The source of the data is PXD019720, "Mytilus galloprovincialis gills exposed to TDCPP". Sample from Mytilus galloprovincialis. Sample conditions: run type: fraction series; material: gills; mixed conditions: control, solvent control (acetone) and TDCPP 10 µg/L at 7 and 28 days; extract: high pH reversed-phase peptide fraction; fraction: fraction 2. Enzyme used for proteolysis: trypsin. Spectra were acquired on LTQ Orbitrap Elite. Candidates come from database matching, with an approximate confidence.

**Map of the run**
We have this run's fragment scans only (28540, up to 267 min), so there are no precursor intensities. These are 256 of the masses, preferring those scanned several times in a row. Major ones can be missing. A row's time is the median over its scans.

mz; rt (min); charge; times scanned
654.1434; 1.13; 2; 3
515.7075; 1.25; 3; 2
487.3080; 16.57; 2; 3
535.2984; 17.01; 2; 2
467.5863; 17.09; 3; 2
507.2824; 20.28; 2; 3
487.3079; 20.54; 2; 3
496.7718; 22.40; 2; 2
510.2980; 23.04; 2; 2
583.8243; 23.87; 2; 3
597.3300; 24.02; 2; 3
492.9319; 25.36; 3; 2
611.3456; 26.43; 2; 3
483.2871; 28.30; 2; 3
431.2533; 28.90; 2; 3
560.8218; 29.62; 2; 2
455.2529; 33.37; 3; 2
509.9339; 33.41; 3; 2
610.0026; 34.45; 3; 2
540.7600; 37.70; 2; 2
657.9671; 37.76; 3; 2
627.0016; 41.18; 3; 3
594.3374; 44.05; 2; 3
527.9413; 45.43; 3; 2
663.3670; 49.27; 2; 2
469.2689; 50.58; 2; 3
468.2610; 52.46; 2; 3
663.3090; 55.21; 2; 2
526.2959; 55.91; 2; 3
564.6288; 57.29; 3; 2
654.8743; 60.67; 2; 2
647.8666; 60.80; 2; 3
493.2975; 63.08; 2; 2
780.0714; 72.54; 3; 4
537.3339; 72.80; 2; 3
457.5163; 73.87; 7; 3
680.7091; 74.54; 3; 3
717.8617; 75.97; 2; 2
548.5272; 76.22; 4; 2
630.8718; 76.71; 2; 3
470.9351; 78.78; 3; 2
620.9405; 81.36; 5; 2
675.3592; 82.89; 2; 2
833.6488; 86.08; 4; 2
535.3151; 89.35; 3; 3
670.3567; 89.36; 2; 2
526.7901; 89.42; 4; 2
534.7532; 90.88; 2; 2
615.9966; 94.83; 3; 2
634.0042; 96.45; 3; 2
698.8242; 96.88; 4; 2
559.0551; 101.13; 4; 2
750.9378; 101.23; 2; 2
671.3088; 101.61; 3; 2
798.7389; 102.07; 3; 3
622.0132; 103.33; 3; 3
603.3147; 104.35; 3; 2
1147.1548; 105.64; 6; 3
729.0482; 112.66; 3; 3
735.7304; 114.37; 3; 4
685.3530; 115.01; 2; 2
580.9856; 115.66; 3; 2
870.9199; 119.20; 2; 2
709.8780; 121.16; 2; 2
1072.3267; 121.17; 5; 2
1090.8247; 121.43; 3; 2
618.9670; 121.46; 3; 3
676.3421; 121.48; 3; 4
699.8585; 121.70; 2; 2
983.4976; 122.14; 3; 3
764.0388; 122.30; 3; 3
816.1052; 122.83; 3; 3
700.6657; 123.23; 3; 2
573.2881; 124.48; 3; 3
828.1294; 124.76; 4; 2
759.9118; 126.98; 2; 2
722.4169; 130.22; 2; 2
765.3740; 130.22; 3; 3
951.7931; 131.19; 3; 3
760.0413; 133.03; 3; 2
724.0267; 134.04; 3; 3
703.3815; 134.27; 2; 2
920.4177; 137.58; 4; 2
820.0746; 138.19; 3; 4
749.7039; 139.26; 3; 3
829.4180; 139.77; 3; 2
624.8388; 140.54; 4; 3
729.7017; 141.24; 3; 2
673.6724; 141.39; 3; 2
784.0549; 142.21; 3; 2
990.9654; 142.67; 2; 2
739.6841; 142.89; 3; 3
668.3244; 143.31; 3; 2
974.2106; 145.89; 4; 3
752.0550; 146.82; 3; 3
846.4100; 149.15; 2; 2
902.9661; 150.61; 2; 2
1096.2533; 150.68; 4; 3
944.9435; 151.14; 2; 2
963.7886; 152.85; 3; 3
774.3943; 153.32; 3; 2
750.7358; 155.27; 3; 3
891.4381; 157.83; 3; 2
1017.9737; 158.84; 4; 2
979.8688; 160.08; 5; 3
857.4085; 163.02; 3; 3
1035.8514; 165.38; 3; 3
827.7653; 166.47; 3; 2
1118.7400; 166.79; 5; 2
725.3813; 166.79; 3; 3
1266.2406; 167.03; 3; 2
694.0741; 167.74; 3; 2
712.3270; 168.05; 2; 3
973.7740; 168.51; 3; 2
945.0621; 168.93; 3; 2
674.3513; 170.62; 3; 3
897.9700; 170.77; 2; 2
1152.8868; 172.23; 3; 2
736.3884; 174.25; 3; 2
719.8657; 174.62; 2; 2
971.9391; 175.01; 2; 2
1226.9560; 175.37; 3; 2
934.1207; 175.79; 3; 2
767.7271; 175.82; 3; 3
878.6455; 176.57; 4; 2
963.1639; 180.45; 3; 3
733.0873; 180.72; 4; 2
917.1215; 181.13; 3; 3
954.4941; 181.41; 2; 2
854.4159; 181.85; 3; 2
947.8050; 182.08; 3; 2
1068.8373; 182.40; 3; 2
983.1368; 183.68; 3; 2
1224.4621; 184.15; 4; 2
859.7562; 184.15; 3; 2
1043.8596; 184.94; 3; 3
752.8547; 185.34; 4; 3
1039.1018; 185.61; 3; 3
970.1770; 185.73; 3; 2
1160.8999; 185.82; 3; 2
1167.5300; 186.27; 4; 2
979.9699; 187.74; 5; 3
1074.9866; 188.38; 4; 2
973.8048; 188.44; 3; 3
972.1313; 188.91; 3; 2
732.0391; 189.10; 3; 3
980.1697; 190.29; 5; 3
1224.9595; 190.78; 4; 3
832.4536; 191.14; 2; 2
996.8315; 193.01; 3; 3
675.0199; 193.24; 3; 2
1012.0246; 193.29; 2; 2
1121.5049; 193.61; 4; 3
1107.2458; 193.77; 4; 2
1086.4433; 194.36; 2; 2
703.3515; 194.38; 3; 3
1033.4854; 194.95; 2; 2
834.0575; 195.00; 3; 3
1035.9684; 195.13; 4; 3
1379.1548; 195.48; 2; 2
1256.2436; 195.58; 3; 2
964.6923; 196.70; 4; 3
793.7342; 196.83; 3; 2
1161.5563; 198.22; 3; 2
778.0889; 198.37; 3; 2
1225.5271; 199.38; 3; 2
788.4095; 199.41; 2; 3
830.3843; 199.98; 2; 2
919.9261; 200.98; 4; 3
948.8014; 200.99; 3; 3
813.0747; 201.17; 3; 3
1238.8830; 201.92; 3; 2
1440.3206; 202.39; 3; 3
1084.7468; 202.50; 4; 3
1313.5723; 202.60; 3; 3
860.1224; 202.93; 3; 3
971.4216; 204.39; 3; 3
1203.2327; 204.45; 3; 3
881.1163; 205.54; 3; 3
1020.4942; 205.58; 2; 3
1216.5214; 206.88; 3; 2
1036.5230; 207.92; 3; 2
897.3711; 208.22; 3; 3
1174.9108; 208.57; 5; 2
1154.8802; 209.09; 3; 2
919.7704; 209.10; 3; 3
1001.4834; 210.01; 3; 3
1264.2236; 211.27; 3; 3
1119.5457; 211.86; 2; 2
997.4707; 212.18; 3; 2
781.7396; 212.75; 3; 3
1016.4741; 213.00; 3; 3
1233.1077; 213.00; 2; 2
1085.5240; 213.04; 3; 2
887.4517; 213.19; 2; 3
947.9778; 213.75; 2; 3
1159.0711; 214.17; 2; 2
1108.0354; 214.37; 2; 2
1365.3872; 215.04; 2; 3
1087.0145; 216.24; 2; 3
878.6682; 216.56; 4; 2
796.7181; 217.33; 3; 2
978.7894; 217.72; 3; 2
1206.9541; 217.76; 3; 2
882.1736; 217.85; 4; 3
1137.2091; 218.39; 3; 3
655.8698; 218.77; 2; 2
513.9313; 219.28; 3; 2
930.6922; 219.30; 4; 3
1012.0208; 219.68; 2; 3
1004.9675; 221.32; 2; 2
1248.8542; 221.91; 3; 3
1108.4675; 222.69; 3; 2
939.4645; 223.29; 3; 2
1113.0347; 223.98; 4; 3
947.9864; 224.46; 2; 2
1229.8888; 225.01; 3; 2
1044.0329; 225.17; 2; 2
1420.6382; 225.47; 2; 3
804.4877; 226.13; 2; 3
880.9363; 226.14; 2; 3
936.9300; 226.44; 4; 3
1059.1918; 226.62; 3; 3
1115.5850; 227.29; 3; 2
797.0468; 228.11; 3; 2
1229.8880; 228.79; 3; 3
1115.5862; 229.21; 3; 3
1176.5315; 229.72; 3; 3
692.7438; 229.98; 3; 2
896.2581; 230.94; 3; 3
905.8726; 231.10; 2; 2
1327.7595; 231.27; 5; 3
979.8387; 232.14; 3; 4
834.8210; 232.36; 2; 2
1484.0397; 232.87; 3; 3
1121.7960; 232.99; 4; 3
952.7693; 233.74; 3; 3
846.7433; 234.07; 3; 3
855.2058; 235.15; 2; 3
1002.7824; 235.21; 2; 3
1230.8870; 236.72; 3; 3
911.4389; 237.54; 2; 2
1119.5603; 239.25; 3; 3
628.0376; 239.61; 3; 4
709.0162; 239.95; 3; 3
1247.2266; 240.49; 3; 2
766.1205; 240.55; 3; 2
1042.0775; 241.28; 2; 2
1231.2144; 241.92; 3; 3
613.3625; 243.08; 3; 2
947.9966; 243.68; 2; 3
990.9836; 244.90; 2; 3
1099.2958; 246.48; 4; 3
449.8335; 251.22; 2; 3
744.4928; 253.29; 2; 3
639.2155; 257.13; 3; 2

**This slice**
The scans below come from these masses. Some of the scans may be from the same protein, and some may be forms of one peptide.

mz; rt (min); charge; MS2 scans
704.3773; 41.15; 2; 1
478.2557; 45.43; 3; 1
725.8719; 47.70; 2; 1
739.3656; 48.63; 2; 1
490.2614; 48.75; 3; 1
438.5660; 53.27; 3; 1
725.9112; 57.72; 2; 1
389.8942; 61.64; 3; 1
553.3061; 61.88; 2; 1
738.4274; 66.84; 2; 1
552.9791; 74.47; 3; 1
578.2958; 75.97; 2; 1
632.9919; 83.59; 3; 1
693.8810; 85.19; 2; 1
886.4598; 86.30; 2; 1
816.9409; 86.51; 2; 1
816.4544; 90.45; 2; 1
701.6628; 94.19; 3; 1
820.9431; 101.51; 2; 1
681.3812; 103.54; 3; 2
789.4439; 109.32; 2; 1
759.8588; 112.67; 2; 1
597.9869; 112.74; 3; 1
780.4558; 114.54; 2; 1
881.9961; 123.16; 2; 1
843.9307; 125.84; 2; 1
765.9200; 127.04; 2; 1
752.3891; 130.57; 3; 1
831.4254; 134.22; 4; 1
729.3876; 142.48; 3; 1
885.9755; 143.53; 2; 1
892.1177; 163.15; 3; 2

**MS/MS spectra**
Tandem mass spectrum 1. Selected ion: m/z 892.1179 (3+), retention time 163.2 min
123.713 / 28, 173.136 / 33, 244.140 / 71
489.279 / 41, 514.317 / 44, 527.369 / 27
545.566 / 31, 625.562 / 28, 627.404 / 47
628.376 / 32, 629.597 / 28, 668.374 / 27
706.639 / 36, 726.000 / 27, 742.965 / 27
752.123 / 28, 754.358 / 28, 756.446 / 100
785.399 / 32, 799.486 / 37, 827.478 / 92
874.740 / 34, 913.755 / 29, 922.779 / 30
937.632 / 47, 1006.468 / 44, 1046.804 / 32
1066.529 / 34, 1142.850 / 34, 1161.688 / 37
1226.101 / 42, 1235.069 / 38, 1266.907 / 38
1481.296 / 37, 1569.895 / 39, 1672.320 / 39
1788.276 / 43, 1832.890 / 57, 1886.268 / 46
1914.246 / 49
Peak assignments:
* 489.279 = y4+
* 1006.468 = y9+
* 514.317 = b3+
* 627.404 = b4+
* 756.446 = b5+
* 827.478 = b6+
* 244.140 = y2-H2O+
* 799.486 = a6+
Potential peptides: {"[+229.1629]-VANLEALSENPDVSDSLSDVQSR": "highly likely"}
From: Nesprin-1 (MGAL_10B088968, A0A8B6F2T3)

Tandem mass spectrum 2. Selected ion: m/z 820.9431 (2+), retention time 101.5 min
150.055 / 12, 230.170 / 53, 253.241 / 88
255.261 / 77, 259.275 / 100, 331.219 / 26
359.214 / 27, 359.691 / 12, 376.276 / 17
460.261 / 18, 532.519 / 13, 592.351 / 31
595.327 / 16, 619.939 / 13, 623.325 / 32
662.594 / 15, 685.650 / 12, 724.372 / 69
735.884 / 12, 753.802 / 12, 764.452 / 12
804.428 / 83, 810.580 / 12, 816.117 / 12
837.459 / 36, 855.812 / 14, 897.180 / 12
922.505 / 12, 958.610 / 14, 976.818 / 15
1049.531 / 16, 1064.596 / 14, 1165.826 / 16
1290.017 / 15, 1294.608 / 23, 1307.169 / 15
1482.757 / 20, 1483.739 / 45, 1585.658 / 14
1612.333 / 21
Peak assignments:
* 376.276 = y1+
* 592.351 = y3+
* 804.428 = y5+
* 359.214 = b1+
* 460.261 = b2+
* 623.325 = b3+
* 724.372 = b4+
* 837.459 = b5+
* 1049.531 = b7+
* 331.219 = a1+
* 595.327 = a3+
* 230.170 = tag ion
Potential peptides: {"[+229.1629]-ETYTLPDSEK[+229.1629]": "almost certain"}
From: Uncharacterized protein (MGAL_10B081404, A0A8B6EUJ0)

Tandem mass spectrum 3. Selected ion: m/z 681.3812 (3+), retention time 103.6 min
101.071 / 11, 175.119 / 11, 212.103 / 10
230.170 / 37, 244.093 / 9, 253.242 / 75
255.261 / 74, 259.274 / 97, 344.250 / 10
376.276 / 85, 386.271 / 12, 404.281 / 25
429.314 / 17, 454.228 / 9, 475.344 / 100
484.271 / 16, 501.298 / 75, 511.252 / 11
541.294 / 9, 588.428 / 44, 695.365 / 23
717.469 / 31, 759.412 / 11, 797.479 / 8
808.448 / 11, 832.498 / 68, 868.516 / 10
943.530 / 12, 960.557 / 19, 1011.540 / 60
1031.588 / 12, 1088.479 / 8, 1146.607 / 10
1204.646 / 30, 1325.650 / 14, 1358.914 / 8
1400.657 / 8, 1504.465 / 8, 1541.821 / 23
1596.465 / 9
Peak assignments:
* 376.276 = y1+
* 475.344 = y2+
* 588.428 = y3+
* 717.469 = y4+
* 832.498 = y5+
* 960.557 = y6+
* 1031.588 = y7+
* 386.271 = b1+
* 501.298 = b2+
* 1011.540 = b8+
* 943.530 = y6-NH3+
* 484.271 = b2-NH3+
* 541.294 = b3-NH3+
* 695.365 = b5-NH3+
* 808.448 = b6-NH3+
* 212.103 = GPG internal
* 244.093 = QD internal
* 454.228 = PGLAD internal
* 101.071 = imm(Q)
* 230.170 = tag ion
Potential peptides: {"[+229.1629]-RN[+0.9840]GPGLADAQDEIVK[+229.1629]": "almost certain"}
From: Mitochondria-eating protein (MGAL_10B062351, A0A8B6E895)

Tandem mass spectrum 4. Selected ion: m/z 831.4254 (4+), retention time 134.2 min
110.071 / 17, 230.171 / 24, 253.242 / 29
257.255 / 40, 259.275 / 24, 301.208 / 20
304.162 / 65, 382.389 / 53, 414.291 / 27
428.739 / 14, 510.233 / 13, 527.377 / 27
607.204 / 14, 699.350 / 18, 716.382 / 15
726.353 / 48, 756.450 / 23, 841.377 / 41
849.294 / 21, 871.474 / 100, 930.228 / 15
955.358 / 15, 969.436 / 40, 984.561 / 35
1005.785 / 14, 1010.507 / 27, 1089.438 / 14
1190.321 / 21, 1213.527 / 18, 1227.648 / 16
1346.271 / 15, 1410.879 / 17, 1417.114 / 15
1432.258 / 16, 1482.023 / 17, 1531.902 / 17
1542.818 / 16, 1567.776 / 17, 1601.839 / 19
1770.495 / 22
Peak assignments:
* 304.162 = y2+
* 726.353 = y6+
* 699.350 = y16+++
* 301.208 = b1+
* 414.291 = b2+
* 527.377 = b3+
* 756.450 = b5+
* 871.474 = b6+
* 984.561 = b7+
* 1227.648 = b9+
* 716.382 = QDK[+229.1629]D internal
* 110.071 = imm(H)
* 230.171 = tag ion
Potential peptides: {"[+229.1629]-AILNDDIQDK[+229.1629]DIANEDLQNGHLDER": "highly likely"}
From: Myticalin D2 (A0A286RMW2)

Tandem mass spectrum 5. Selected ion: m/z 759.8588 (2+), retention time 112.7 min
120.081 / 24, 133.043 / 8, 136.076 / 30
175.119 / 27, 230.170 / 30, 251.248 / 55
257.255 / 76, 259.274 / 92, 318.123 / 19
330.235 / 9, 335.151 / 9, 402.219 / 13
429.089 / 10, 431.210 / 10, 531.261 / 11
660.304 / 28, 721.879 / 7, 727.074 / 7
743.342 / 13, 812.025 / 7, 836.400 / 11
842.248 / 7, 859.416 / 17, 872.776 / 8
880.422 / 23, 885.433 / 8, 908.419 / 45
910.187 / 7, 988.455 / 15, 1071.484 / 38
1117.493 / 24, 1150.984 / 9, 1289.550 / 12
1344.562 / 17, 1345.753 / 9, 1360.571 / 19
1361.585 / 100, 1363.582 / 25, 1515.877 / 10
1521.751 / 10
Peak assignments:
* 175.119 = y1+
* 335.151 = y2+
* 859.416 = y6+
* 988.455 = y7+
* 1117.493 = y8+
* 402.219 = b2+
* 531.261 = b3+
* 660.304 = b4+
* 908.419 = b6+
* 1071.484 = b7+
* 318.123 = y2-NH3+
* 431.210 = y3-NH3+
* 743.342 = b5-H2O+
* 880.422 = a6+
* 120.081 = imm(F)
* 133.043 = imm(C(cam))
* 136.076 = imm(Y)
* 230.170 = tag ion
Potential peptides: {"[+229.1629]-GDEETFYLC[+57.0215]R": "almost certain"}
From: Uncharacterized protein (MGAL_10B081404, A0A8B6EUJ0)

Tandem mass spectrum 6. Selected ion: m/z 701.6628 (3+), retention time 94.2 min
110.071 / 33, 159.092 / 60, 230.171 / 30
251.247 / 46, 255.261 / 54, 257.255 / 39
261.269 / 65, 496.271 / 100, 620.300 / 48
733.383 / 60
Peak assignments:
* 620.300 = y5+
* 733.383 = y6+
* 496.271 = b2+
* 110.071 = imm(H)
* 159.092 = imm(W)
* 230.171 = tag ion
Potential peptides: {"[+229.1629]-EHWEQGC[+57.0215]DVLSETQR": "about even"}
From: Nesprin-1 (MGAL_10B088968, A0A8B6F2T3), if the peptide is right

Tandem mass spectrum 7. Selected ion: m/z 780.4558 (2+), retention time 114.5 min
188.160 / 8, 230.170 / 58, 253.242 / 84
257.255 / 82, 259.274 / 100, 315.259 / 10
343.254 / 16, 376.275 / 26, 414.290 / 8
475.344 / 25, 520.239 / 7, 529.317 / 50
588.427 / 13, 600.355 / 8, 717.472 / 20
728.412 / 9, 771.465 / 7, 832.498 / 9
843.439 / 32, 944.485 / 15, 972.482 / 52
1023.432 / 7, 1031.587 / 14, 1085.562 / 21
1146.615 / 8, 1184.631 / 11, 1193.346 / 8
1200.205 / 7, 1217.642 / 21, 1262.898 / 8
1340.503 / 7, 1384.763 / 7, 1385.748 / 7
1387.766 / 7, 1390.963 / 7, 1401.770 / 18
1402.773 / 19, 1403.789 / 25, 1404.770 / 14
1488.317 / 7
Relative to scan 3, this peptide measures about 482.22 Da lighter. Recurring here: that scan's y1+, y2+, y3+, y4+, y5+ and y7+. Shifted by that mass: scan 3's b8+ to 529.317 (b3+ here).
Peak assignments:
* 376.275 = y1+
* 475.344 = y2+
* 588.427 = y3+
* 717.472 = y4+
* 832.498 = y5+
* 1031.587 = y7+
* 1146.615 = y8+
* 343.254 = b1+
* 414.290 = b2+
* 529.317 = b3+
* 600.355 = b4+
* 728.412 = b5+
* 843.439 = b6+
* 972.482 = b7+
* 1085.562 = b8+
* 1184.631 = b9+
* 315.259 = a1+
* 944.485 = a7+
* 230.170 = tag ion
Potential peptides: {"[+229.1629]-LADAQDEIVK[+229.1629]": "almost certain"}
From: Mitochondria-eating protein (MGAL_10B062351, A0A8B6E895)

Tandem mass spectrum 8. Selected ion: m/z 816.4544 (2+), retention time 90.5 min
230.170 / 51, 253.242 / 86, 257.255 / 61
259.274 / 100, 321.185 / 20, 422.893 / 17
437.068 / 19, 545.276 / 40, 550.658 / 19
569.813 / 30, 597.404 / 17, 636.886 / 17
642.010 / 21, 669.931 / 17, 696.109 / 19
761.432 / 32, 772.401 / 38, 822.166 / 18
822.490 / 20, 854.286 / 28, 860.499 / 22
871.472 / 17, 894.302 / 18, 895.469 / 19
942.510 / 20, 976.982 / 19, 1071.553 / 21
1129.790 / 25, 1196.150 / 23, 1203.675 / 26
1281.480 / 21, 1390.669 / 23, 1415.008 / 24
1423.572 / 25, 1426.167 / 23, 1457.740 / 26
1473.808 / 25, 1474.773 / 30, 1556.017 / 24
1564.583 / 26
Peak assignments:
* 761.432 = y5+
* 860.499 = y6+
* 545.276 = b3+
* 772.401 = b5+
* 871.472 = b6+
* 942.510 = b7+
* 1071.553 = b8+
* 230.170 = tag ion
Potential peptides: {"[+229.1629]-EADINVAEGQK[+229.1629]": "almost certain"}
From: Band 7 domain-containing protein (MGAL_10B024861, A0A8B6C4D5)

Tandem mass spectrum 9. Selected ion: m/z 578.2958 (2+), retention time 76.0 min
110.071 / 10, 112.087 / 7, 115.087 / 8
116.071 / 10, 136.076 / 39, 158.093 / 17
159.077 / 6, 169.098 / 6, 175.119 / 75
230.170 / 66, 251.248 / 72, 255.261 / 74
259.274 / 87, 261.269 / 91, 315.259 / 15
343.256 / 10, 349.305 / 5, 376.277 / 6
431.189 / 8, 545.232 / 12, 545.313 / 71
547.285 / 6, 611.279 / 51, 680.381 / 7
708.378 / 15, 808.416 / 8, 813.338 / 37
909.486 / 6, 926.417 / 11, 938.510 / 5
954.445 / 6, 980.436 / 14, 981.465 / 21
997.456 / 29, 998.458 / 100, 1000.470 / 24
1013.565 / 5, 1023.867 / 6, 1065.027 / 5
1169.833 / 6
Peak assignments:
* 175.119 = y1+
* 611.279 = y5+
* 813.338 = y7+
* 343.256 = b1+
* 545.313 = b3+
* 708.378 = b4+
* 981.465 = b7+
* 158.093 = y1-NH3+
* 431.189 = y4-NH3+
* 315.259 = a1+
* 680.381 = a4+
* 112.087 = imm(R-NH3)
* 136.076 = imm(Y)
* 230.170 = tag ion
Potential peptides: {"[+229.1629]-LSDYTGDR": "about even"}
From: Nesprin-1 (MGAL_10B088968, A0A8B6F2T3), if the peptide is right

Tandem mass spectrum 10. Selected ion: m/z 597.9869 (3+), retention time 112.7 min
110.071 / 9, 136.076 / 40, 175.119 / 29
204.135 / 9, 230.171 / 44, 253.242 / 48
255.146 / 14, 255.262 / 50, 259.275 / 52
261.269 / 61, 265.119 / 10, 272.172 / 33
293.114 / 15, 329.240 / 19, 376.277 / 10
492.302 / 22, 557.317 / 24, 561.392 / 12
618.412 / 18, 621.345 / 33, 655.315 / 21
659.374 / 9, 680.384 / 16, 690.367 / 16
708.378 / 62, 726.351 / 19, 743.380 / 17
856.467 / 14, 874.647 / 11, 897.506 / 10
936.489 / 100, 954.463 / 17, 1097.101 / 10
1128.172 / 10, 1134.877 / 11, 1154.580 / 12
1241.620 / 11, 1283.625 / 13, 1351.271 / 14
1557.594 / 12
Peak assignments:
* 175.119 = y1+
* 272.172 = y2+
* 557.317 = y4+
* 743.380 = y6+
* 856.467 = y7+
* 329.240 = b1+
* 492.302 = b2+
* 621.345 = b3+
* 708.378 = b4+
* 936.489 = b6+
* 255.146 = y2-NH3+
* 655.315 = y5-NH3+
* 726.351 = y6-NH3+
* 954.463 = y8-NH3+
* 1154.580 = y10-NH3+
* 1283.625 = y11-NH3+
* 690.367 = b4-H2O+
* 680.384 = a4+
* 265.119 = YE-CO internal
* 293.114 = YE internal
* 136.076 = imm(Y)
* 230.171 = tag ion
Potential peptides: {"[+229.1629]-VYESLDLADERPR": "almost certain"}
From: Cilia- and flagella-associated protein 54 (MGAL_10B075057, A0A8B6BSB9)

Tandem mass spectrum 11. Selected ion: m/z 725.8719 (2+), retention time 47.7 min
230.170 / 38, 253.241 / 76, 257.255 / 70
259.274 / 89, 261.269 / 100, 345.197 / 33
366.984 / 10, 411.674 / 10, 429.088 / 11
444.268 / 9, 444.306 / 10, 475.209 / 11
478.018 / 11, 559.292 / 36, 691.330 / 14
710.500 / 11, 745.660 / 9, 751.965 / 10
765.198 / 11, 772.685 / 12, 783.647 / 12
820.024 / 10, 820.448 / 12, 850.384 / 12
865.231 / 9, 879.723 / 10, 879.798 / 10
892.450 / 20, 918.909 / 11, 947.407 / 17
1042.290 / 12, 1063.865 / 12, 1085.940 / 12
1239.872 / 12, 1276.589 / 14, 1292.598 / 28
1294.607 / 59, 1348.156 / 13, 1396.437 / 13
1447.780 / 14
Peak assignments:
* 892.450 = y6+
* 345.197 = b1+
* 444.268 = b2+
* 559.292 = b3+
* 947.407 = b7+
* 230.170 = tag ion
Potential peptides: {"[+229.1629]-DVDC[+57.0215]GGNQK[+229.1629]": "highly likely"}
From: galactosylgalactosylxylosylprotein 3-beta-glucuronosyltransferase (MGAL_10B077013, A0A8B6EC82)

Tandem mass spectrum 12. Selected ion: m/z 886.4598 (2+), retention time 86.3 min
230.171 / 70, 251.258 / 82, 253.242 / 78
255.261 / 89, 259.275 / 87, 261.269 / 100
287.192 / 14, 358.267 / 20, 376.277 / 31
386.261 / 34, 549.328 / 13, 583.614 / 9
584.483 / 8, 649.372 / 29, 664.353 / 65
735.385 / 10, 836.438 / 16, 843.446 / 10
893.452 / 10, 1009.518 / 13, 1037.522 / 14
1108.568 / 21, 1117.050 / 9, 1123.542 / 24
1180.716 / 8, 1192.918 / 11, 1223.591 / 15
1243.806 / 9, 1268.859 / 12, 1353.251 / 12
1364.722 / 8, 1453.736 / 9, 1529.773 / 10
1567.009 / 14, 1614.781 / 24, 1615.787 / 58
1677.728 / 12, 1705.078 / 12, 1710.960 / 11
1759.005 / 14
Peak assignments:
* 376.277 = y1+
* 649.372 = y4+
* 1037.522 = y8+
* 1108.568 = y9+
* 1223.591 = y10+
* 287.192 = b1+
* 386.261 = b2+
* 549.328 = b3+
* 664.353 = b4+
* 735.385 = b5+
* 836.438 = b6+
* 1123.542 = b9+
* 358.267 = a2+
* 230.171 = tag ion
Potential peptides: {"[+229.1629]-GVYDATTADSADK[+229.1629]": "almost certain"}
From: Kinesin-like protein 6 (MGAL_10B076304, A0A8B6FW02)

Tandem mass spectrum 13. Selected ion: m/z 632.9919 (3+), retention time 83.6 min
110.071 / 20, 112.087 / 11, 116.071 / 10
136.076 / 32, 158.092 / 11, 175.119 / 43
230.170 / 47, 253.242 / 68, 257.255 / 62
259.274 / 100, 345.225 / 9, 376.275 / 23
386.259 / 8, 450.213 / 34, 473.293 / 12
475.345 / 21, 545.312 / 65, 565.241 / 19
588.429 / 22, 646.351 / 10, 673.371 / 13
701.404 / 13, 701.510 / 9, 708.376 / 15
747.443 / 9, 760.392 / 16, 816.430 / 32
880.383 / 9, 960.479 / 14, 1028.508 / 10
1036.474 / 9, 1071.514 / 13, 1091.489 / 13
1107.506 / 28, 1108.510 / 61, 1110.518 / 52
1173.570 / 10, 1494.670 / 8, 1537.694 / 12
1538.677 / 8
Peak assignments:
* 175.119 = y1+
* 646.351 = y5+
* 760.392 = y6+
* 545.312 = b3+
* 708.376 = b4+
* 158.092 = y1-NH3+
* 1071.514 = y9-NH3+
* 1537.694 = y13-NH3+
* 112.087 = imm(R-NH3)
* 136.076 = imm(Y)
* 230.170 = tag ion
Potential peptides: {"[+229.1629]-LSDYTGDRNTLQER": "highly likely"}
From: Nesprin-1 (MGAL_10B088968, A0A8B6F2T3)
Probably co-isolated: [+229.1629]-GVSIDDSGMR, charge 2, m/z 633.32; its peaks: b2+ 386.259, y4+ 450.213, b3+ 473.293, y5+ 565.241, b5+ 701.404, b6+ 816.430, y8+ 880.383, b8+ 960.479

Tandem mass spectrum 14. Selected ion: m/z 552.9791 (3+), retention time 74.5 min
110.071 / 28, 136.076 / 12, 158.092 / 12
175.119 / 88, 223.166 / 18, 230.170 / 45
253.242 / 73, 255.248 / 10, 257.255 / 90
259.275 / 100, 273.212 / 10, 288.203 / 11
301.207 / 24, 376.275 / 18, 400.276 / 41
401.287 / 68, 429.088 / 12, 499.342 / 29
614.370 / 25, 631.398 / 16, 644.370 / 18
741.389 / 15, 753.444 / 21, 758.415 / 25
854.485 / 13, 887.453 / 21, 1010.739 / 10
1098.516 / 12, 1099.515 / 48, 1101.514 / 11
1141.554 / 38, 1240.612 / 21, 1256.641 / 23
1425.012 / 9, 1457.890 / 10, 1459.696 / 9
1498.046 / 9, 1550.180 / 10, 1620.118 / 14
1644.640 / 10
Peak assignments:
* 175.119 = y1+
* 288.203 = y2+
* 401.287 = y3+
* 644.370 = y5+
* 758.415 = y6+
* 887.453 = y7+
* 301.207 = b1+
* 400.276 = b2+
* 499.342 = b3+
* 614.370 = b4+
* 1256.641 = b9+
* 158.092 = y1-NH3+
* 741.389 = y6-NH3+
* 1141.554 = y9-NH3+
* 753.444 = b5-NH3+
* 273.212 = a1+
* 230.170 = tag ion
Potential peptides: {"[+229.1629]-AVVDRENQDLIR": "almost certain"}
From: ATPase family AAA domain-containing protein 3A/B (MGAL_10B032973, A0A8B6EWB3)

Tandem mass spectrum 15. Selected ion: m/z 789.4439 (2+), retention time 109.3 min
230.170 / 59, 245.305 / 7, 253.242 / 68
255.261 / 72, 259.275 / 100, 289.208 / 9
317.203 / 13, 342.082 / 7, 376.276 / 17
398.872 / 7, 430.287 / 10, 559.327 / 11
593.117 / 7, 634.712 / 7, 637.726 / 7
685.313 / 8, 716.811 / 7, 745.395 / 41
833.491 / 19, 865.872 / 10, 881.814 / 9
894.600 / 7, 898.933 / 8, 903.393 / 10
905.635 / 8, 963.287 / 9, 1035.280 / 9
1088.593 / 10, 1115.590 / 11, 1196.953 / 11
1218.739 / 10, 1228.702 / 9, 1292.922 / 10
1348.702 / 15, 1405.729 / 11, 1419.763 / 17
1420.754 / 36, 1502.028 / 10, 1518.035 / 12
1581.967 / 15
Peak assignments:
* 376.276 = y1+
* 833.491 = y5+
* 317.203 = b1+
* 430.287 = b2+
* 559.327 = b3+
* 745.395 = b5+
* 1115.590 = b8+
* 289.208 = a1+
* 230.170 = tag ion
Potential peptides: {"[+229.1629]-SLEADLQESK[+229.1629]": "almost certain"}
From: Golgin subfamily B member 1 (MGAL_10B045670, A0A8B6HSS0)

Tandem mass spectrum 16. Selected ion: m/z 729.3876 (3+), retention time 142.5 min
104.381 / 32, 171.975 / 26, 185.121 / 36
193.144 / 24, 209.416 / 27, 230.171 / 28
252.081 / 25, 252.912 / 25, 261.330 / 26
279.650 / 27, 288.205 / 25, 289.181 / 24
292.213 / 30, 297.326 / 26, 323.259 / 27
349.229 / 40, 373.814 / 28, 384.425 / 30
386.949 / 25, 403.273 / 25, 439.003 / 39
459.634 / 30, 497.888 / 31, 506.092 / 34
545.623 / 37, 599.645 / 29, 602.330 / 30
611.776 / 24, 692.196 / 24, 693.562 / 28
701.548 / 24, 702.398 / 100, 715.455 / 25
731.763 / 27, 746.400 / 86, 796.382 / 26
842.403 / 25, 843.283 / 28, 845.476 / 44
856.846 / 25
Peak assignments:
* 288.205 = y2+
* 746.400 = y6+
* 845.476 = y7+
* 702.398 = b5+
* 230.171 = tag ion
Potential peptides: {"[+229.1629]-AVSSQPGGEEGLVTIDELR": "about even"}
From: Cilia- and flagella-associated protein 54 (MGAL_10B075057, A0A8B6BSB9), if the peptide is right

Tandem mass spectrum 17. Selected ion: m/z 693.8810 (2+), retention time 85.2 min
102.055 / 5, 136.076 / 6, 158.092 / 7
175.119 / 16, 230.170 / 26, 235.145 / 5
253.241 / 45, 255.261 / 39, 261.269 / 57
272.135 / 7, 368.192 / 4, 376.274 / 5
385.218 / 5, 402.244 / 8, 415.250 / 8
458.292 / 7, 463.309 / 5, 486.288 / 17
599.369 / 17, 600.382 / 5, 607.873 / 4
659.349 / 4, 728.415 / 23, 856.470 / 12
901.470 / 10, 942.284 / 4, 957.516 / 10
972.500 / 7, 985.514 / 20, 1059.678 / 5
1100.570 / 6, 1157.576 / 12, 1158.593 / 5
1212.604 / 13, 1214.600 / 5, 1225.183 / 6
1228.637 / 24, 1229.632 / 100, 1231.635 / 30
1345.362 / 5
Peak assignments:
* 175.119 = y1+
* 402.244 = y3+
* 659.349 = y5+
* 901.470 = y7+
* 972.500 = y8+
* 1100.570 = y9+
* 415.250 = b2+
* 486.288 = b3+
* 599.369 = b4+
* 728.415 = b5+
* 856.470 = b6+
* 985.514 = b7+
* 158.092 = y1-NH3+
* 272.135 = y2-NH3+
* 385.218 = y3-NH3+
* 458.292 = a3+
* 957.516 = a7+
* 102.055 = imm(E)
* 230.170 = tag ion
Potential peptides: {"[+229.1629]-GQALEQELNR": "almost certain"}
From: Golgin subfamily B member 1 (MGAL_10B045670, A0A8B6HSS0)

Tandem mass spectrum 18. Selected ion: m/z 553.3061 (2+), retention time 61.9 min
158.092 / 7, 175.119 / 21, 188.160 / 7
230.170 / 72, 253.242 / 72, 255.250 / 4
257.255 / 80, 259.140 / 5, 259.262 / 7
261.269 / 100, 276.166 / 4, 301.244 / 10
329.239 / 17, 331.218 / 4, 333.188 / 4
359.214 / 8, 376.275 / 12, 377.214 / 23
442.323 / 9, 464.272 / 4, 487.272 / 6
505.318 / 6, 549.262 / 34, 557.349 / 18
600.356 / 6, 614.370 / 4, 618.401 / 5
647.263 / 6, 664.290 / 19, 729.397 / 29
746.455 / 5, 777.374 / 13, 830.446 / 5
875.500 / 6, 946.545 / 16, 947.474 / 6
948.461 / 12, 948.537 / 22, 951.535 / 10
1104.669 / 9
Peak assignments:
* 175.119 = y1+
* 276.166 = y2+
* 377.214 = y3+
* 549.262 = y5+
* 664.290 = y6+
* 777.374 = y7+
* 329.239 = b1+
* 442.323 = b2+
* 557.349 = b3+
* 614.370 = b4+
* 729.397 = b5+
* 830.446 = b6+
* 158.092 = y1-NH3+
* 259.140 = y2-NH3+
* 647.263 = y6-NH3+
* 301.244 = a1+
* 230.170 = tag ion
Potential peptides: {"[+229.1629]-VLN[+0.9840]GDTTR": "almost certain"}
From: Actin-related protein 2 (MGAL_10B061565, A0A8B6EGI0)

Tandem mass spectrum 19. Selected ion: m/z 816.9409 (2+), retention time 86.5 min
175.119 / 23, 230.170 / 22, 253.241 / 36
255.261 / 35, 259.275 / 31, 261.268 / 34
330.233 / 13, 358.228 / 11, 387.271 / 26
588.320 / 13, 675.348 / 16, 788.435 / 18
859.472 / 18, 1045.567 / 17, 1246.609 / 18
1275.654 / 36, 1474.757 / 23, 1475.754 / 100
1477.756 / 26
Peak assignments:
* 175.119 = y1+
* 387.271 = y3+
* 1045.567 = y10+
* 1275.654 = y12+
* 358.228 = b1+
* 588.320 = b3+
* 675.348 = b4+
* 788.435 = b5+
* 859.472 = b6+
* 1246.609 = b10+
* 330.233 = a1+
* 230.170 = tag ion
Potential peptides: {"[+229.1629]-QTESLAQGSDVIR": "almost certain"}
From: Uncharacterized protein (MGAL_10B057100, A0A8B6GU54)

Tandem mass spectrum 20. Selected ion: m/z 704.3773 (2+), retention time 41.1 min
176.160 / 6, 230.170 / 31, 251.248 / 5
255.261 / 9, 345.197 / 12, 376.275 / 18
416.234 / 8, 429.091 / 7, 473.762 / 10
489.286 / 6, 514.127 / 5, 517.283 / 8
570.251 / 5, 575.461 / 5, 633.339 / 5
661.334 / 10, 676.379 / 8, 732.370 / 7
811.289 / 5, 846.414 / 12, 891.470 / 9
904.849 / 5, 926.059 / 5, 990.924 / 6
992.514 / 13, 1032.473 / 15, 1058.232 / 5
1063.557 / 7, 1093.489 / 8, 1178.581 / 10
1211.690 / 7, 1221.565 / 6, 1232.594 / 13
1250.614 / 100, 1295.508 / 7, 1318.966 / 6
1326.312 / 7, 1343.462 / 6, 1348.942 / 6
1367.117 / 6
Peak assignments:
* 376.275 = y1+
* 676.379 = y4+
* 891.470 = y7+
* 992.514 = y8+
* 1063.557 = y9+
* 345.197 = b1+
* 416.234 = b2+
* 517.283 = b3+
* 661.334 = b5+
* 732.370 = b6+
* 846.414 = b7+
* 1032.473 = b9+
* 489.286 = a3+
* 633.339 = a5+
* 230.170 = tag ion
Potential peptides: {"[+229.1629]-DATGSANADK[+229.1629]": "almost certain"}
From: Profilin (MGAL_10B041021, A0A8B6FT25)

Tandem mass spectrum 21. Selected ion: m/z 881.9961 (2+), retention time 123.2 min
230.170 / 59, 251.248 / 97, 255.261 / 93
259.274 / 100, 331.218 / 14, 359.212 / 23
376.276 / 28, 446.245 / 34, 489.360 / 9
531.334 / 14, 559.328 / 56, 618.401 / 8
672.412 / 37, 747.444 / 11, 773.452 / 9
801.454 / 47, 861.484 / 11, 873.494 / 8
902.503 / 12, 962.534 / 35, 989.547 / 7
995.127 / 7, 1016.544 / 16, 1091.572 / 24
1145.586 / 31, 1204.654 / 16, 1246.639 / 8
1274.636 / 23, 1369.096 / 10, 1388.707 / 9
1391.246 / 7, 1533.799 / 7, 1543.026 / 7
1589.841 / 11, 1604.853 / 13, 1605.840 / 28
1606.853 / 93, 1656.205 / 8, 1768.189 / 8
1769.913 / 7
Peak assignments:
* 376.276 = y1+
* 489.360 = y2+
* 618.401 = y3+
* 747.444 = y4+
* 861.484 = y5+
* 962.534 = y6+
* 1091.572 = y7+
* 1204.654 = y8+
* 359.212 = b1+
* 446.245 = b2+
* 559.328 = b3+
* 672.412 = b4+
* 801.454 = b5+
* 902.503 = b6+
* 1016.544 = b7+
* 1145.586 = b8+
* 1274.636 = b9+
* 331.218 = a1+
* 531.334 = a3+
* 1246.639 = a9+
* 230.170 = tag ion
Potential peptides: {"[+229.1629]-ESLLETNEEIK[+229.1629]": "almost certain"}
From: Uncharacterized protein (MGAL_10B086824, A0A8B6F9D5)

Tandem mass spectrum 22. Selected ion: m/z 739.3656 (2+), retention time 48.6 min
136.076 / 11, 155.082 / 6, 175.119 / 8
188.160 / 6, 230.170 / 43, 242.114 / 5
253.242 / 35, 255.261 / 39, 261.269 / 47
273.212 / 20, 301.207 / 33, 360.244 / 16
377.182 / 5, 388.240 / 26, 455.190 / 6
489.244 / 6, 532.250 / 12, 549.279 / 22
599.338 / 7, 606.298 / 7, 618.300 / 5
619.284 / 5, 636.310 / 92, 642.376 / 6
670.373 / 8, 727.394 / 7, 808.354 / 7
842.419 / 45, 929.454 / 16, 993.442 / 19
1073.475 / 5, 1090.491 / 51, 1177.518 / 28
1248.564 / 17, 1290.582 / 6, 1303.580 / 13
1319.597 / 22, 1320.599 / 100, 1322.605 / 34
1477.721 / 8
Peak assignments:
* 175.119 = y1+
* 549.279 = y5+
* 636.310 = y6+
* 808.354 = y8+
* 993.442 = y11+
* 1090.491 = y12+
* 1177.518 = y13+
* 301.207 = b1+
* 388.240 = b2+
* 599.338 = b5+
* 670.373 = b6+
* 727.394 = b7+
* 842.419 = b8+
* 929.454 = b9+
* 532.250 = y5-NH3+
* 618.300 = y6-H2O+
* 619.284 = y6-NH3+
* 1073.475 = y12-NH3+
* 273.212 = a1+
* 360.244 = a2+
* 642.376 = a6+
* 1477.721 = precursor+
* 155.082 = PG internal
* 242.114 = SPG internal
* 455.190 = PGGAGD internal
* 136.076 = imm(Y)
* 230.170 = tag ion
Potential peptides: {"[+229.1629]-ASPGGAGDSPGYGR": "almost certain"}
From: C2HC/C3H-type domain-containing protein (MGAL_10B009777, A0A8B6FIL2)

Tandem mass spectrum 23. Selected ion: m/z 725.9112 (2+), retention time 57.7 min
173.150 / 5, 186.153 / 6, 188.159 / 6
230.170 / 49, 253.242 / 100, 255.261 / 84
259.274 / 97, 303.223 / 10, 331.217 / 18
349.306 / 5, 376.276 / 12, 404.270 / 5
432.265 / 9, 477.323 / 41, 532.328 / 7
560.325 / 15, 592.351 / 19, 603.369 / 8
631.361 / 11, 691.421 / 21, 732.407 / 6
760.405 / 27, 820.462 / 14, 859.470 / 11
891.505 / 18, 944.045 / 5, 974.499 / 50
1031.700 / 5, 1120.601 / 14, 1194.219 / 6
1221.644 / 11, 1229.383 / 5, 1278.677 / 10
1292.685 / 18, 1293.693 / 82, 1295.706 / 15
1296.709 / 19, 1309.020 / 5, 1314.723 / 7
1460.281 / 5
Peak assignments:
* 376.276 = y1+
* 477.323 = y2+
* 592.351 = y3+
* 691.421 = y4+
* 820.462 = y5+
* 891.505 = y6+
* 1120.601 = y8+
* 331.217 = b1+
* 432.265 = b2+
* 560.325 = b3+
* 631.361 = b4+
* 760.405 = b5+
* 859.470 = b6+
* 974.499 = b7+
* 303.223 = a1+
* 404.270 = a2+
* 532.328 = a3+
* 603.369 = a4+
* 732.407 = a5+
* 230.170 = tag ion
Potential peptides: {"[+229.1629]-TTQAEVDTK[+229.1629]": "almost certain"}
From: Golgin subfamily B member 1 (MGAL_10B045670, A0A8B6HSS0)

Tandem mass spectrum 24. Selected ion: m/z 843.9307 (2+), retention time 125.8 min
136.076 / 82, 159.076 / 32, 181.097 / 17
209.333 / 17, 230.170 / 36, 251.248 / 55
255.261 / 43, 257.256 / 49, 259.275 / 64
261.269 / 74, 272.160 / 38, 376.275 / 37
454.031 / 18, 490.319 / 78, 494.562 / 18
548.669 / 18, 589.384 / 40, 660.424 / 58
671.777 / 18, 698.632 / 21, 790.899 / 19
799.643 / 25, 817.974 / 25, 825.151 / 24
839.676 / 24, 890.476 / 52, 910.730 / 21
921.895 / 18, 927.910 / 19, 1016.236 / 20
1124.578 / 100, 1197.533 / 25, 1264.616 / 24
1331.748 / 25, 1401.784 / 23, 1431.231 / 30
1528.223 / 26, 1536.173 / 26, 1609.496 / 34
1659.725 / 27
Peak assignments:
* 376.275 = y1+
* 490.319 = y2+
* 589.384 = y3+
* 660.424 = y4+
* 890.476 = y6+
* 1124.578 = y8+
* 159.076 = b2+
* 272.160 = b3+
* 1197.533 = b11+
* 136.076 = imm(Y)
* 230.170 = tag ion
Potential peptides: {"SALYQSFDDAVNK[+229.1629]": "almost certain"}
From: Dolichyl-diphosphooligosaccharide--protein glycosyltransferase subunit 1 (MGAL_10B066712, A0A8B6DCU4)

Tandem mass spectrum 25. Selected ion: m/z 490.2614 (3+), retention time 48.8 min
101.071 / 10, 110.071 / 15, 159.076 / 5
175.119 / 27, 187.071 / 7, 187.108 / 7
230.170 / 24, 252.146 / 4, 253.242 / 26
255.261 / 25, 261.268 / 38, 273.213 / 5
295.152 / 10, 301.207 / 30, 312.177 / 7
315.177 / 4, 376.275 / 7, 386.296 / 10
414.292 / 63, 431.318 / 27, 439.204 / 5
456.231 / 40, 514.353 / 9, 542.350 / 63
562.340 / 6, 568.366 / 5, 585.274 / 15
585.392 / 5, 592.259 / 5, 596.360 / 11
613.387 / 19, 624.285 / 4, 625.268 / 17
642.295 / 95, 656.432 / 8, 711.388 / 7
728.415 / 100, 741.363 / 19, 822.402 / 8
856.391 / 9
Peak assignments:
* 175.119 = y1+
* 312.177 = y2+
* 456.231 = y4+
* 585.274 = y5+
* 642.295 = y6+
* 741.363 = y7+
* 856.391 = y8+
* 301.207 = b1+
* 414.292 = b2+
* 542.350 = b3+
* 613.387 = b4+
* 728.415 = b5+
* 295.152 = y2-NH3+
* 439.204 = y4-NH3+
* 624.285 = y6-H2O+
* 625.268 = y6-NH3+
* 596.360 = b4-NH3+
* 711.388 = b5-NH3+
* 273.213 = a1+
* 386.296 = a2+
* 514.353 = a3+
* 585.392 = a4+
* 159.076 = AD-CO internal
* 187.071 = AD internal
* 101.071 = imm(Q)
* 110.071 = imm(H)
* 230.170 = tag ion
Potential peptides: {"[+229.1629]-ALQADVGEGSHR": "almost certain"}
From: Nesprin-1 (MGAL_10B088968, A0A8B6F2T3)

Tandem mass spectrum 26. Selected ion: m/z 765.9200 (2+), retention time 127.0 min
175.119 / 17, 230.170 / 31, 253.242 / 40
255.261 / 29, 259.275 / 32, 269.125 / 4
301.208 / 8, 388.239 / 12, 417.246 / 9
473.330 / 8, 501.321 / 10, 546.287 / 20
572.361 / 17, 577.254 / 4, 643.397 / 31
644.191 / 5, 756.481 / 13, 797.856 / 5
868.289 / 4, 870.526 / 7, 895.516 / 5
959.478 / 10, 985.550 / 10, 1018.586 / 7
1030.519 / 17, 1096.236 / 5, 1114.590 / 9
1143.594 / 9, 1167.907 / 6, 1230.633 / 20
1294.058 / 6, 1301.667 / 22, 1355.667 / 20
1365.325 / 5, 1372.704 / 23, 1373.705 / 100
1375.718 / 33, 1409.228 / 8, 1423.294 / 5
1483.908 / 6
Peak assignments:
* 175.119 = y1+
* 417.246 = y3+
* 546.287 = y4+
* 959.478 = y8+
* 1030.519 = y9+
* 1143.594 = y10+
* 1230.633 = y11+
* 301.208 = b1+
* 388.239 = b2+
* 501.321 = b3+
* 572.361 = b4+
* 643.397 = b5+
* 756.481 = b6+
* 870.526 = b7+
* 985.550 = b8+
* 1114.590 = b9+
* 473.330 = a3+
* 230.170 = tag ion
Potential peptides: {"[+229.1629]-ASIAALNDELER": "almost certain"}
From: Golgin subfamily B member 1 (MGAL_10B045670, A0A8B6HSS0)

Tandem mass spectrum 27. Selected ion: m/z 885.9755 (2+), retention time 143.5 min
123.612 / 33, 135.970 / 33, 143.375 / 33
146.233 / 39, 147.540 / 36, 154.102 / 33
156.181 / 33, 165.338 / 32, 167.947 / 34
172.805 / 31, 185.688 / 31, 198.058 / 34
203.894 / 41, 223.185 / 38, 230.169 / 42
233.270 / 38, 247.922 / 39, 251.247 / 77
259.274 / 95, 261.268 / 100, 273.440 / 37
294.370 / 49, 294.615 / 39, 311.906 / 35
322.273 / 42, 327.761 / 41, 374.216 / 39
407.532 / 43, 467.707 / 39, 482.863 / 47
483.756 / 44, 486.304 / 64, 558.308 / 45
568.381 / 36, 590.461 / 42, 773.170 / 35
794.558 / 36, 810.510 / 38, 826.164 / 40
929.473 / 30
Peak assignments:
* 486.304 = y4+
* 558.308 = b3+
* 929.473 = b6+
* 230.169 = tag ion
Potential peptides: {"[+229.1629]-AEQLEEIQDLTPR": "about even"}
From: Cilia- and flagella-associated protein 43 (MGAL_10B058930, A0A8B6DYY6), if the peptide is right

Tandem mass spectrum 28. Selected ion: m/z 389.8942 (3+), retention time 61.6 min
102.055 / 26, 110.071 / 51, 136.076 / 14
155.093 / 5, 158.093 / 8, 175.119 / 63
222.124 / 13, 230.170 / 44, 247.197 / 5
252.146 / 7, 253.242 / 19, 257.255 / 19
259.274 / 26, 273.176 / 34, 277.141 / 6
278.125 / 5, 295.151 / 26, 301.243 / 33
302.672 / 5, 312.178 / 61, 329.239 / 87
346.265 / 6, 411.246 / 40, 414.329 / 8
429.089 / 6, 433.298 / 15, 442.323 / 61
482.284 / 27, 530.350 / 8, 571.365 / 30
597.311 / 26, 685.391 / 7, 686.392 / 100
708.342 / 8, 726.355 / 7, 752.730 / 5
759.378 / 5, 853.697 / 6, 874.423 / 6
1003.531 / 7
Peak assignments:
* 175.119 = y1+
* 312.178 = y2+
* 411.246 = y3+
* 482.284 = y4+
* 597.311 = y5+
* 726.355 = y6+
* 329.239 = b1+
* 442.323 = b2+
* 571.365 = b3+
* 686.392 = b4+
* 158.093 = y1-NH3+
* 295.151 = y2-NH3+
* 708.342 = y6-H2O+
* 301.243 = a1+
* 414.329 = a2+
* 102.055 = imm(E)
* 110.071 = imm(H)
* 230.170 = tag ion
Potential peptides: {"[+229.1629]-VIEDAVHR": "almost certain"}
From: Isocitrate dehydrogenase [NAD] subunit, mitochondrial (MGAL_10B030335, A0A8B6BIP2)

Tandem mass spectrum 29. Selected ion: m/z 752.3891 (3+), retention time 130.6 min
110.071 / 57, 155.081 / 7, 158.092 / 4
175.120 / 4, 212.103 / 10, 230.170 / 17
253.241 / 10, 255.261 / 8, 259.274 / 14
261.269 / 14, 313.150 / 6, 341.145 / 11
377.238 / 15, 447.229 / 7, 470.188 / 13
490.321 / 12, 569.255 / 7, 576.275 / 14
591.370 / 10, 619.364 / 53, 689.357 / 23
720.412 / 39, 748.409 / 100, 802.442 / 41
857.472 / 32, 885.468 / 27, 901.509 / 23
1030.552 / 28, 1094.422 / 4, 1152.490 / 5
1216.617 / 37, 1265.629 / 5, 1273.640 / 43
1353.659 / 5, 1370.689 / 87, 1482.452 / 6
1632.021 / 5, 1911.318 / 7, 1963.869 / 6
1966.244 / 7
Peak assignments:
* 175.120 = y1+
* 447.229 = y4+
* 576.275 = y5+
* 689.357 = y6+
* 802.442 = y7+
* 901.509 = y8+
* 1030.552 = y9+
* 1216.617 = y11+
* 1273.640 = y12+
* 1370.689 = y13+
* 377.238 = b1+
* 490.321 = b2+
* 619.364 = b3+
* 748.409 = b4+
* 885.468 = b5+
* 158.092 = y1-NH3+
* 1353.659 = y13-NH3+
* 591.370 = a3+
* 720.412 = a4+
* 857.472 = a5+
* 155.081 = PG internal
* 212.103 = PGG internal
* 341.145 = PGGE internal
* 470.188 = PGGEE internal
* 569.255 = PGGEEV internal
* 110.071 = imm(H)
* 230.170 = tag ion
Potential peptides: {"[+229.1629]-FLEEHPGGEEVLLEQSGR": "almost certain"}
From: Cytochrome b5 (MGAL_10B048882, A0A8B6BJ68)

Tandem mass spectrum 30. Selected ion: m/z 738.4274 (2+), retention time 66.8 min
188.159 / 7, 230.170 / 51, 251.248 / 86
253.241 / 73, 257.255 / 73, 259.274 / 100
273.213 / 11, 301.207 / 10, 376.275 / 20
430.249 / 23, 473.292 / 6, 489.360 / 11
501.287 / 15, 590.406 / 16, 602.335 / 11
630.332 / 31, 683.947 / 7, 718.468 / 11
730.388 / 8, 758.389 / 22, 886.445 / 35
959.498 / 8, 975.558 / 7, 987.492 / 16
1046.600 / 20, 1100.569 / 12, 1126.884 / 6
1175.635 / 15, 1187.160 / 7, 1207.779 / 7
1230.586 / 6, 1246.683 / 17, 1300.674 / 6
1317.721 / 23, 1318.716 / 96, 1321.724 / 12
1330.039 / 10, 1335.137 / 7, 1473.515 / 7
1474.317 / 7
Peak assignments:
* 376.275 = y1+
* 489.360 = y2+
* 590.406 = y3+
* 718.468 = y4+
* 975.558 = y6+
* 1046.600 = y7+
* 1175.635 = y8+
* 301.207 = b1+
* 430.249 = b2+
* 501.287 = b3+
* 630.332 = b4+
* 758.389 = b5+
* 886.445 = b6+
* 987.492 = b7+
* 1100.569 = b8+
* 273.213 = a1+
* 473.292 = a3+
* 602.335 = a4+
* 730.388 = a5+
* 959.498 = a7+
* 230.170 = tag ion
Potential peptides: {"[+229.1629]-AEAEQQTLK[+229.1629]": "almost certain"}
From: Golgin subfamily B member 1 (MGAL_10B045670, A0A8B6HSS0)

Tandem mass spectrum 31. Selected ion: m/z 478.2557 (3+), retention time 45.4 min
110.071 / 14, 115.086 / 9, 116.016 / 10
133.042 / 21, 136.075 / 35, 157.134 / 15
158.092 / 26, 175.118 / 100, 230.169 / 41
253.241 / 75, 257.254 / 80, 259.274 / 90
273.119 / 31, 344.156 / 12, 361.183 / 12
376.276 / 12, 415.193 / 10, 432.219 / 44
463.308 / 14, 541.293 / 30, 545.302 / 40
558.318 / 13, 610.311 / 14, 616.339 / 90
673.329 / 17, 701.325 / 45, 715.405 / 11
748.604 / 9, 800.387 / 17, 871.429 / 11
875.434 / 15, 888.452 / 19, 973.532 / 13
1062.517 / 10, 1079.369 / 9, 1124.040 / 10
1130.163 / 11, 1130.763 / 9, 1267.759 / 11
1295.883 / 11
Peak assignments:
* 175.118 = y1+
* 361.183 = y3+
* 432.219 = y4+
* 545.302 = y5+
* 616.339 = y6+
* 715.405 = y7+
* 875.434 = y8+
* 558.318 = b3+
* 888.452 = b6+
* 158.092 = y1-NH3+
* 273.119 = y2-NH3+
* 344.156 = y3-NH3+
* 415.193 = y4-NH3+
* 541.293 = b3-NH3+
* 701.325 = b4-NH3+
* 800.387 = b5-NH3+
* 871.429 = b6-NH3+
* 133.042 = imm(C(cam))
* 230.169 = tag ion
Potential peptides: {"[+229.1629]-GRDC[+57.0215]VAIAADR": "almost certain"}
From: Proteasome subunit beta (MGAL_10B071160, A0A8B6BEW3)

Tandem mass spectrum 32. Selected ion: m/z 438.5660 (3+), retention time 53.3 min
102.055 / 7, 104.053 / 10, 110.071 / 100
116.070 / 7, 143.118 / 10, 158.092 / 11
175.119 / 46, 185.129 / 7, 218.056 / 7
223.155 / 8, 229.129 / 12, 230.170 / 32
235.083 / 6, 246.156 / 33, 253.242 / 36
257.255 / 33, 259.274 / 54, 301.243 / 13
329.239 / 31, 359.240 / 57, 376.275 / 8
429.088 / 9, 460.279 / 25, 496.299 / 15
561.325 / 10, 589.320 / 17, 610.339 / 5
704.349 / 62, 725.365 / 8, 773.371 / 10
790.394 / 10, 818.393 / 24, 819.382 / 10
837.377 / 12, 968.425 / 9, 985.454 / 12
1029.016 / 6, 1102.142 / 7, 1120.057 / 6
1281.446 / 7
Peak assignments:
* 175.119 = y1+
* 246.156 = y2+
* 359.240 = y3+
* 496.299 = y4+
* 610.339 = y5+
* 725.365 = y6+
* 985.454 = y8+
* 329.239 = b1+
* 460.279 = b2+
* 589.320 = b3+
* 704.349 = b4+
* 818.393 = b5+
* 158.092 = y1-NH3+
* 229.129 = y2-NH3+
* 837.377 = y7-NH3+
* 968.425 = y8-NH3+
* 301.243 = a1+
* 561.325 = a3+
* 790.394 = a5+
* 185.129 = LA internal
* 102.055 = imm(E)
* 104.053 = imm(M)
* 110.071 = imm(H)
* 230.170 = tag ion
Potential peptides: {"[+229.1629]-VMEDNHLAR": "almost certain"}
From: TIR domain-containing protein (MGAL_10B015396, A0A8B6CSD7)

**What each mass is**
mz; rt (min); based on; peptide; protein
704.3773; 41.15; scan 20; [+229.1629]-DATGSANADK[+229.1629]; Profilin (A0A8B6FT25)
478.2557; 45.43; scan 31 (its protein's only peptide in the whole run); [+229.1629]-GRDC[+57.0215]VAIAADR; Proteasome subunit beta (A0A8B6BEW3) (rests on one peptide)
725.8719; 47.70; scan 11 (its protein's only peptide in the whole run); [+229.1629]-DVDC[+57.0215]GGNQK[+229.1629]; galactosylgalactosylxylosylprotein 3-beta-glucuronosyltransferase (A0A8B6EC82) (rests on one peptide)
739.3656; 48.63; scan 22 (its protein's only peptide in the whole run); [+229.1629]-ASPGGAGDSPGYGR; C2HC/C3H-type domain-containing protein (A0A8B6FIL2) (rests on one peptide)
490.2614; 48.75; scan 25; [+229.1629]-ALQADVGEGSHR; Nesprin-1 (A0A8B6F2T3)
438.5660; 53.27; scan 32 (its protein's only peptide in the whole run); [+229.1629]-VMEDNHLAR; TIR domain-containing protein (A0A8B6CSD7) (rests on one peptide)
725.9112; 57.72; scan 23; [+229.1629]-TTQAEVDTK[+229.1629]; Golgin subfamily B member 1 (A0A8B6HSS0)
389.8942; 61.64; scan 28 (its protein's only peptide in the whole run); [+229.1629]-VIEDAVHR; Isocitrate dehydrogenase [NAD] subunit, mitochondrial (A0A8B6BIP2) (rests on one peptide)
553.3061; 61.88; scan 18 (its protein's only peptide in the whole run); [+229.1629]-VLN[+0.9840]GDTTR; Actin-related protein 2 (A0A8B6EGI0) (rests on one peptide)
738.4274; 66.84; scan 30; [+229.1629]-AEAEQQTLK[+229.1629]; Golgin subfamily B member 1 (A0A8B6HSS0)
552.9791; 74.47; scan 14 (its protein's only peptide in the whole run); [+229.1629]-AVVDRENQDLIR; ATPase family AAA domain-containing protein 3A/B (A0A8B6EWB3) (rests on one peptide)
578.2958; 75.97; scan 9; [+229.1629]-LSDYTGDR (only a guess); Nesprin-1 (A0A8B6F2T3), if the peptide is right
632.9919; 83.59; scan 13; [+229.1629]-LSDYTGDRNTLQER; Nesprin-1 (A0A8B6F2T3)
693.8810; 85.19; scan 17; [+229.1629]-GQALEQELNR; Golgin subfamily B member 1 (A0A8B6HSS0)
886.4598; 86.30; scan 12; [+229.1629]-GVYDATTADSADK[+229.1629]; Kinesin-like protein 6 (A0A8B6FW02)
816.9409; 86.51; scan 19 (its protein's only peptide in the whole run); [+229.1629]-QTESLAQGSDVIR; Uncharacterized protein (A0A8B6GU54) (rests on one peptide)
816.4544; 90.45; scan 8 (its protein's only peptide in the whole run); [+229.1629]-EADINVAEGQK[+229.1629]; Band 7 domain-containing protein (A0A8B6C4D5) (rests on one peptide)
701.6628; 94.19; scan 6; [+229.1629]-EHWEQGC[+57.0215]DVLSETQR (uncertain); Nesprin-1 (A0A8B6F2T3), if the peptide is right
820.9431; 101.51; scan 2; [+229.1629]-ETYTLPDSEK[+229.1629]; Uncharacterized protein (A0A8B6EUJ0)
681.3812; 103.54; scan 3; [+229.1629]-RN[+0.9840]GPGLADAQDEIVK[+229.1629]; Mitochondria-eating protein (A0A8B6E895)
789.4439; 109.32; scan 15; [+229.1629]-SLEADLQESK[+229.1629]; Golgin subfamily B member 1 (A0A8B6HSS0)
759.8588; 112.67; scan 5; [+229.1629]-GDEETFYLC[+57.0215]R; Uncharacterized protein (A0A8B6EUJ0)
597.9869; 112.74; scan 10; [+229.1629]-VYESLDLADERPR; Cilia- and flagella-associated protein 54 (A0A8B6BSB9)
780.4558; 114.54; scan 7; [+229.1629]-LADAQDEIVK[+229.1629]; Mitochondria-eating protein (A0A8B6E895)
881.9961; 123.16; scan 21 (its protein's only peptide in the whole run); [+229.1629]-ESLLETNEEIK[+229.1629]; Uncharacterized protein (A0A8B6F9D5) (rests on one peptide)
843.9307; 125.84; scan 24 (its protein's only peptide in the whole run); SALYQSFDDAVNK[+229.1629]; Dolichyl-diphosphooligosaccharide--protein glycosyltransferase subunit 1 (A0A8B6DCU4) (rests on one peptide)
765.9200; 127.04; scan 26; [+229.1629]-ASIAALNDELER; Golgin subfamily B member 1 (A0A8B6HSS0)
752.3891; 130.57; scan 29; [+229.1629]-FLEEHPGGEEVLLEQSGR; Cytochrome b5 (A0A8B6BJ68)
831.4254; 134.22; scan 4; [+229.1629]-AILNDDIQDK[+229.1629]DIANEDLQNGHLDER; Myticalin D2 (A0A286RMW2)
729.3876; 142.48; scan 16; [+229.1629]-AVSSQPGGEEGLVTIDELR (uncertain); Cilia- and flagella-associated protein 54 (A0A8B6BSB9), if the peptide is right
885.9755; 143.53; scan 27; [+229.1629]-AEQLEEIQDLTPR (uncertain); Cilia- and flagella-associated protein 43 (A0A8B6DYY6), if the peptide is right
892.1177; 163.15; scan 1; [+229.1629]-VANLEALSENPDVSDSLSDVQSR; Nesprin-1 (A0A8B6F2T3)

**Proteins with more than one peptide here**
- Scans 1, 13 and 25: 3 peptides of Nesprin-1 (MGAL_10B088968, A0A8B6F2T3). These scans cover residues 2432-2443, 2839-2852 and 3179-3201 of its 3531 residues. Scans 6 and 9 may belong here too.
- Scans 2 and 5: 2 peptides of Uncharacterized protein (MGAL_10B081404, A0A8B6EUJ0). These scans cover residues 106-115 and 166-175 of its 403 residues.
- Scans 3 and 7: 2 peptides of Mitochondria-eating protein (MGAL_10B062351, A0A8B6E895). These scans cover residues 239-253 of its 810 residues.
- Scans 15, 17, 23, 26 and 30: 5 peptides of Golgin subfamily B member 1 (MGAL_10B045670, A0A8B6HSS0). These scans cover residues 360-369, 491-499, 817-825, 1192-1203 and 1499-1508 of its 2281 residues.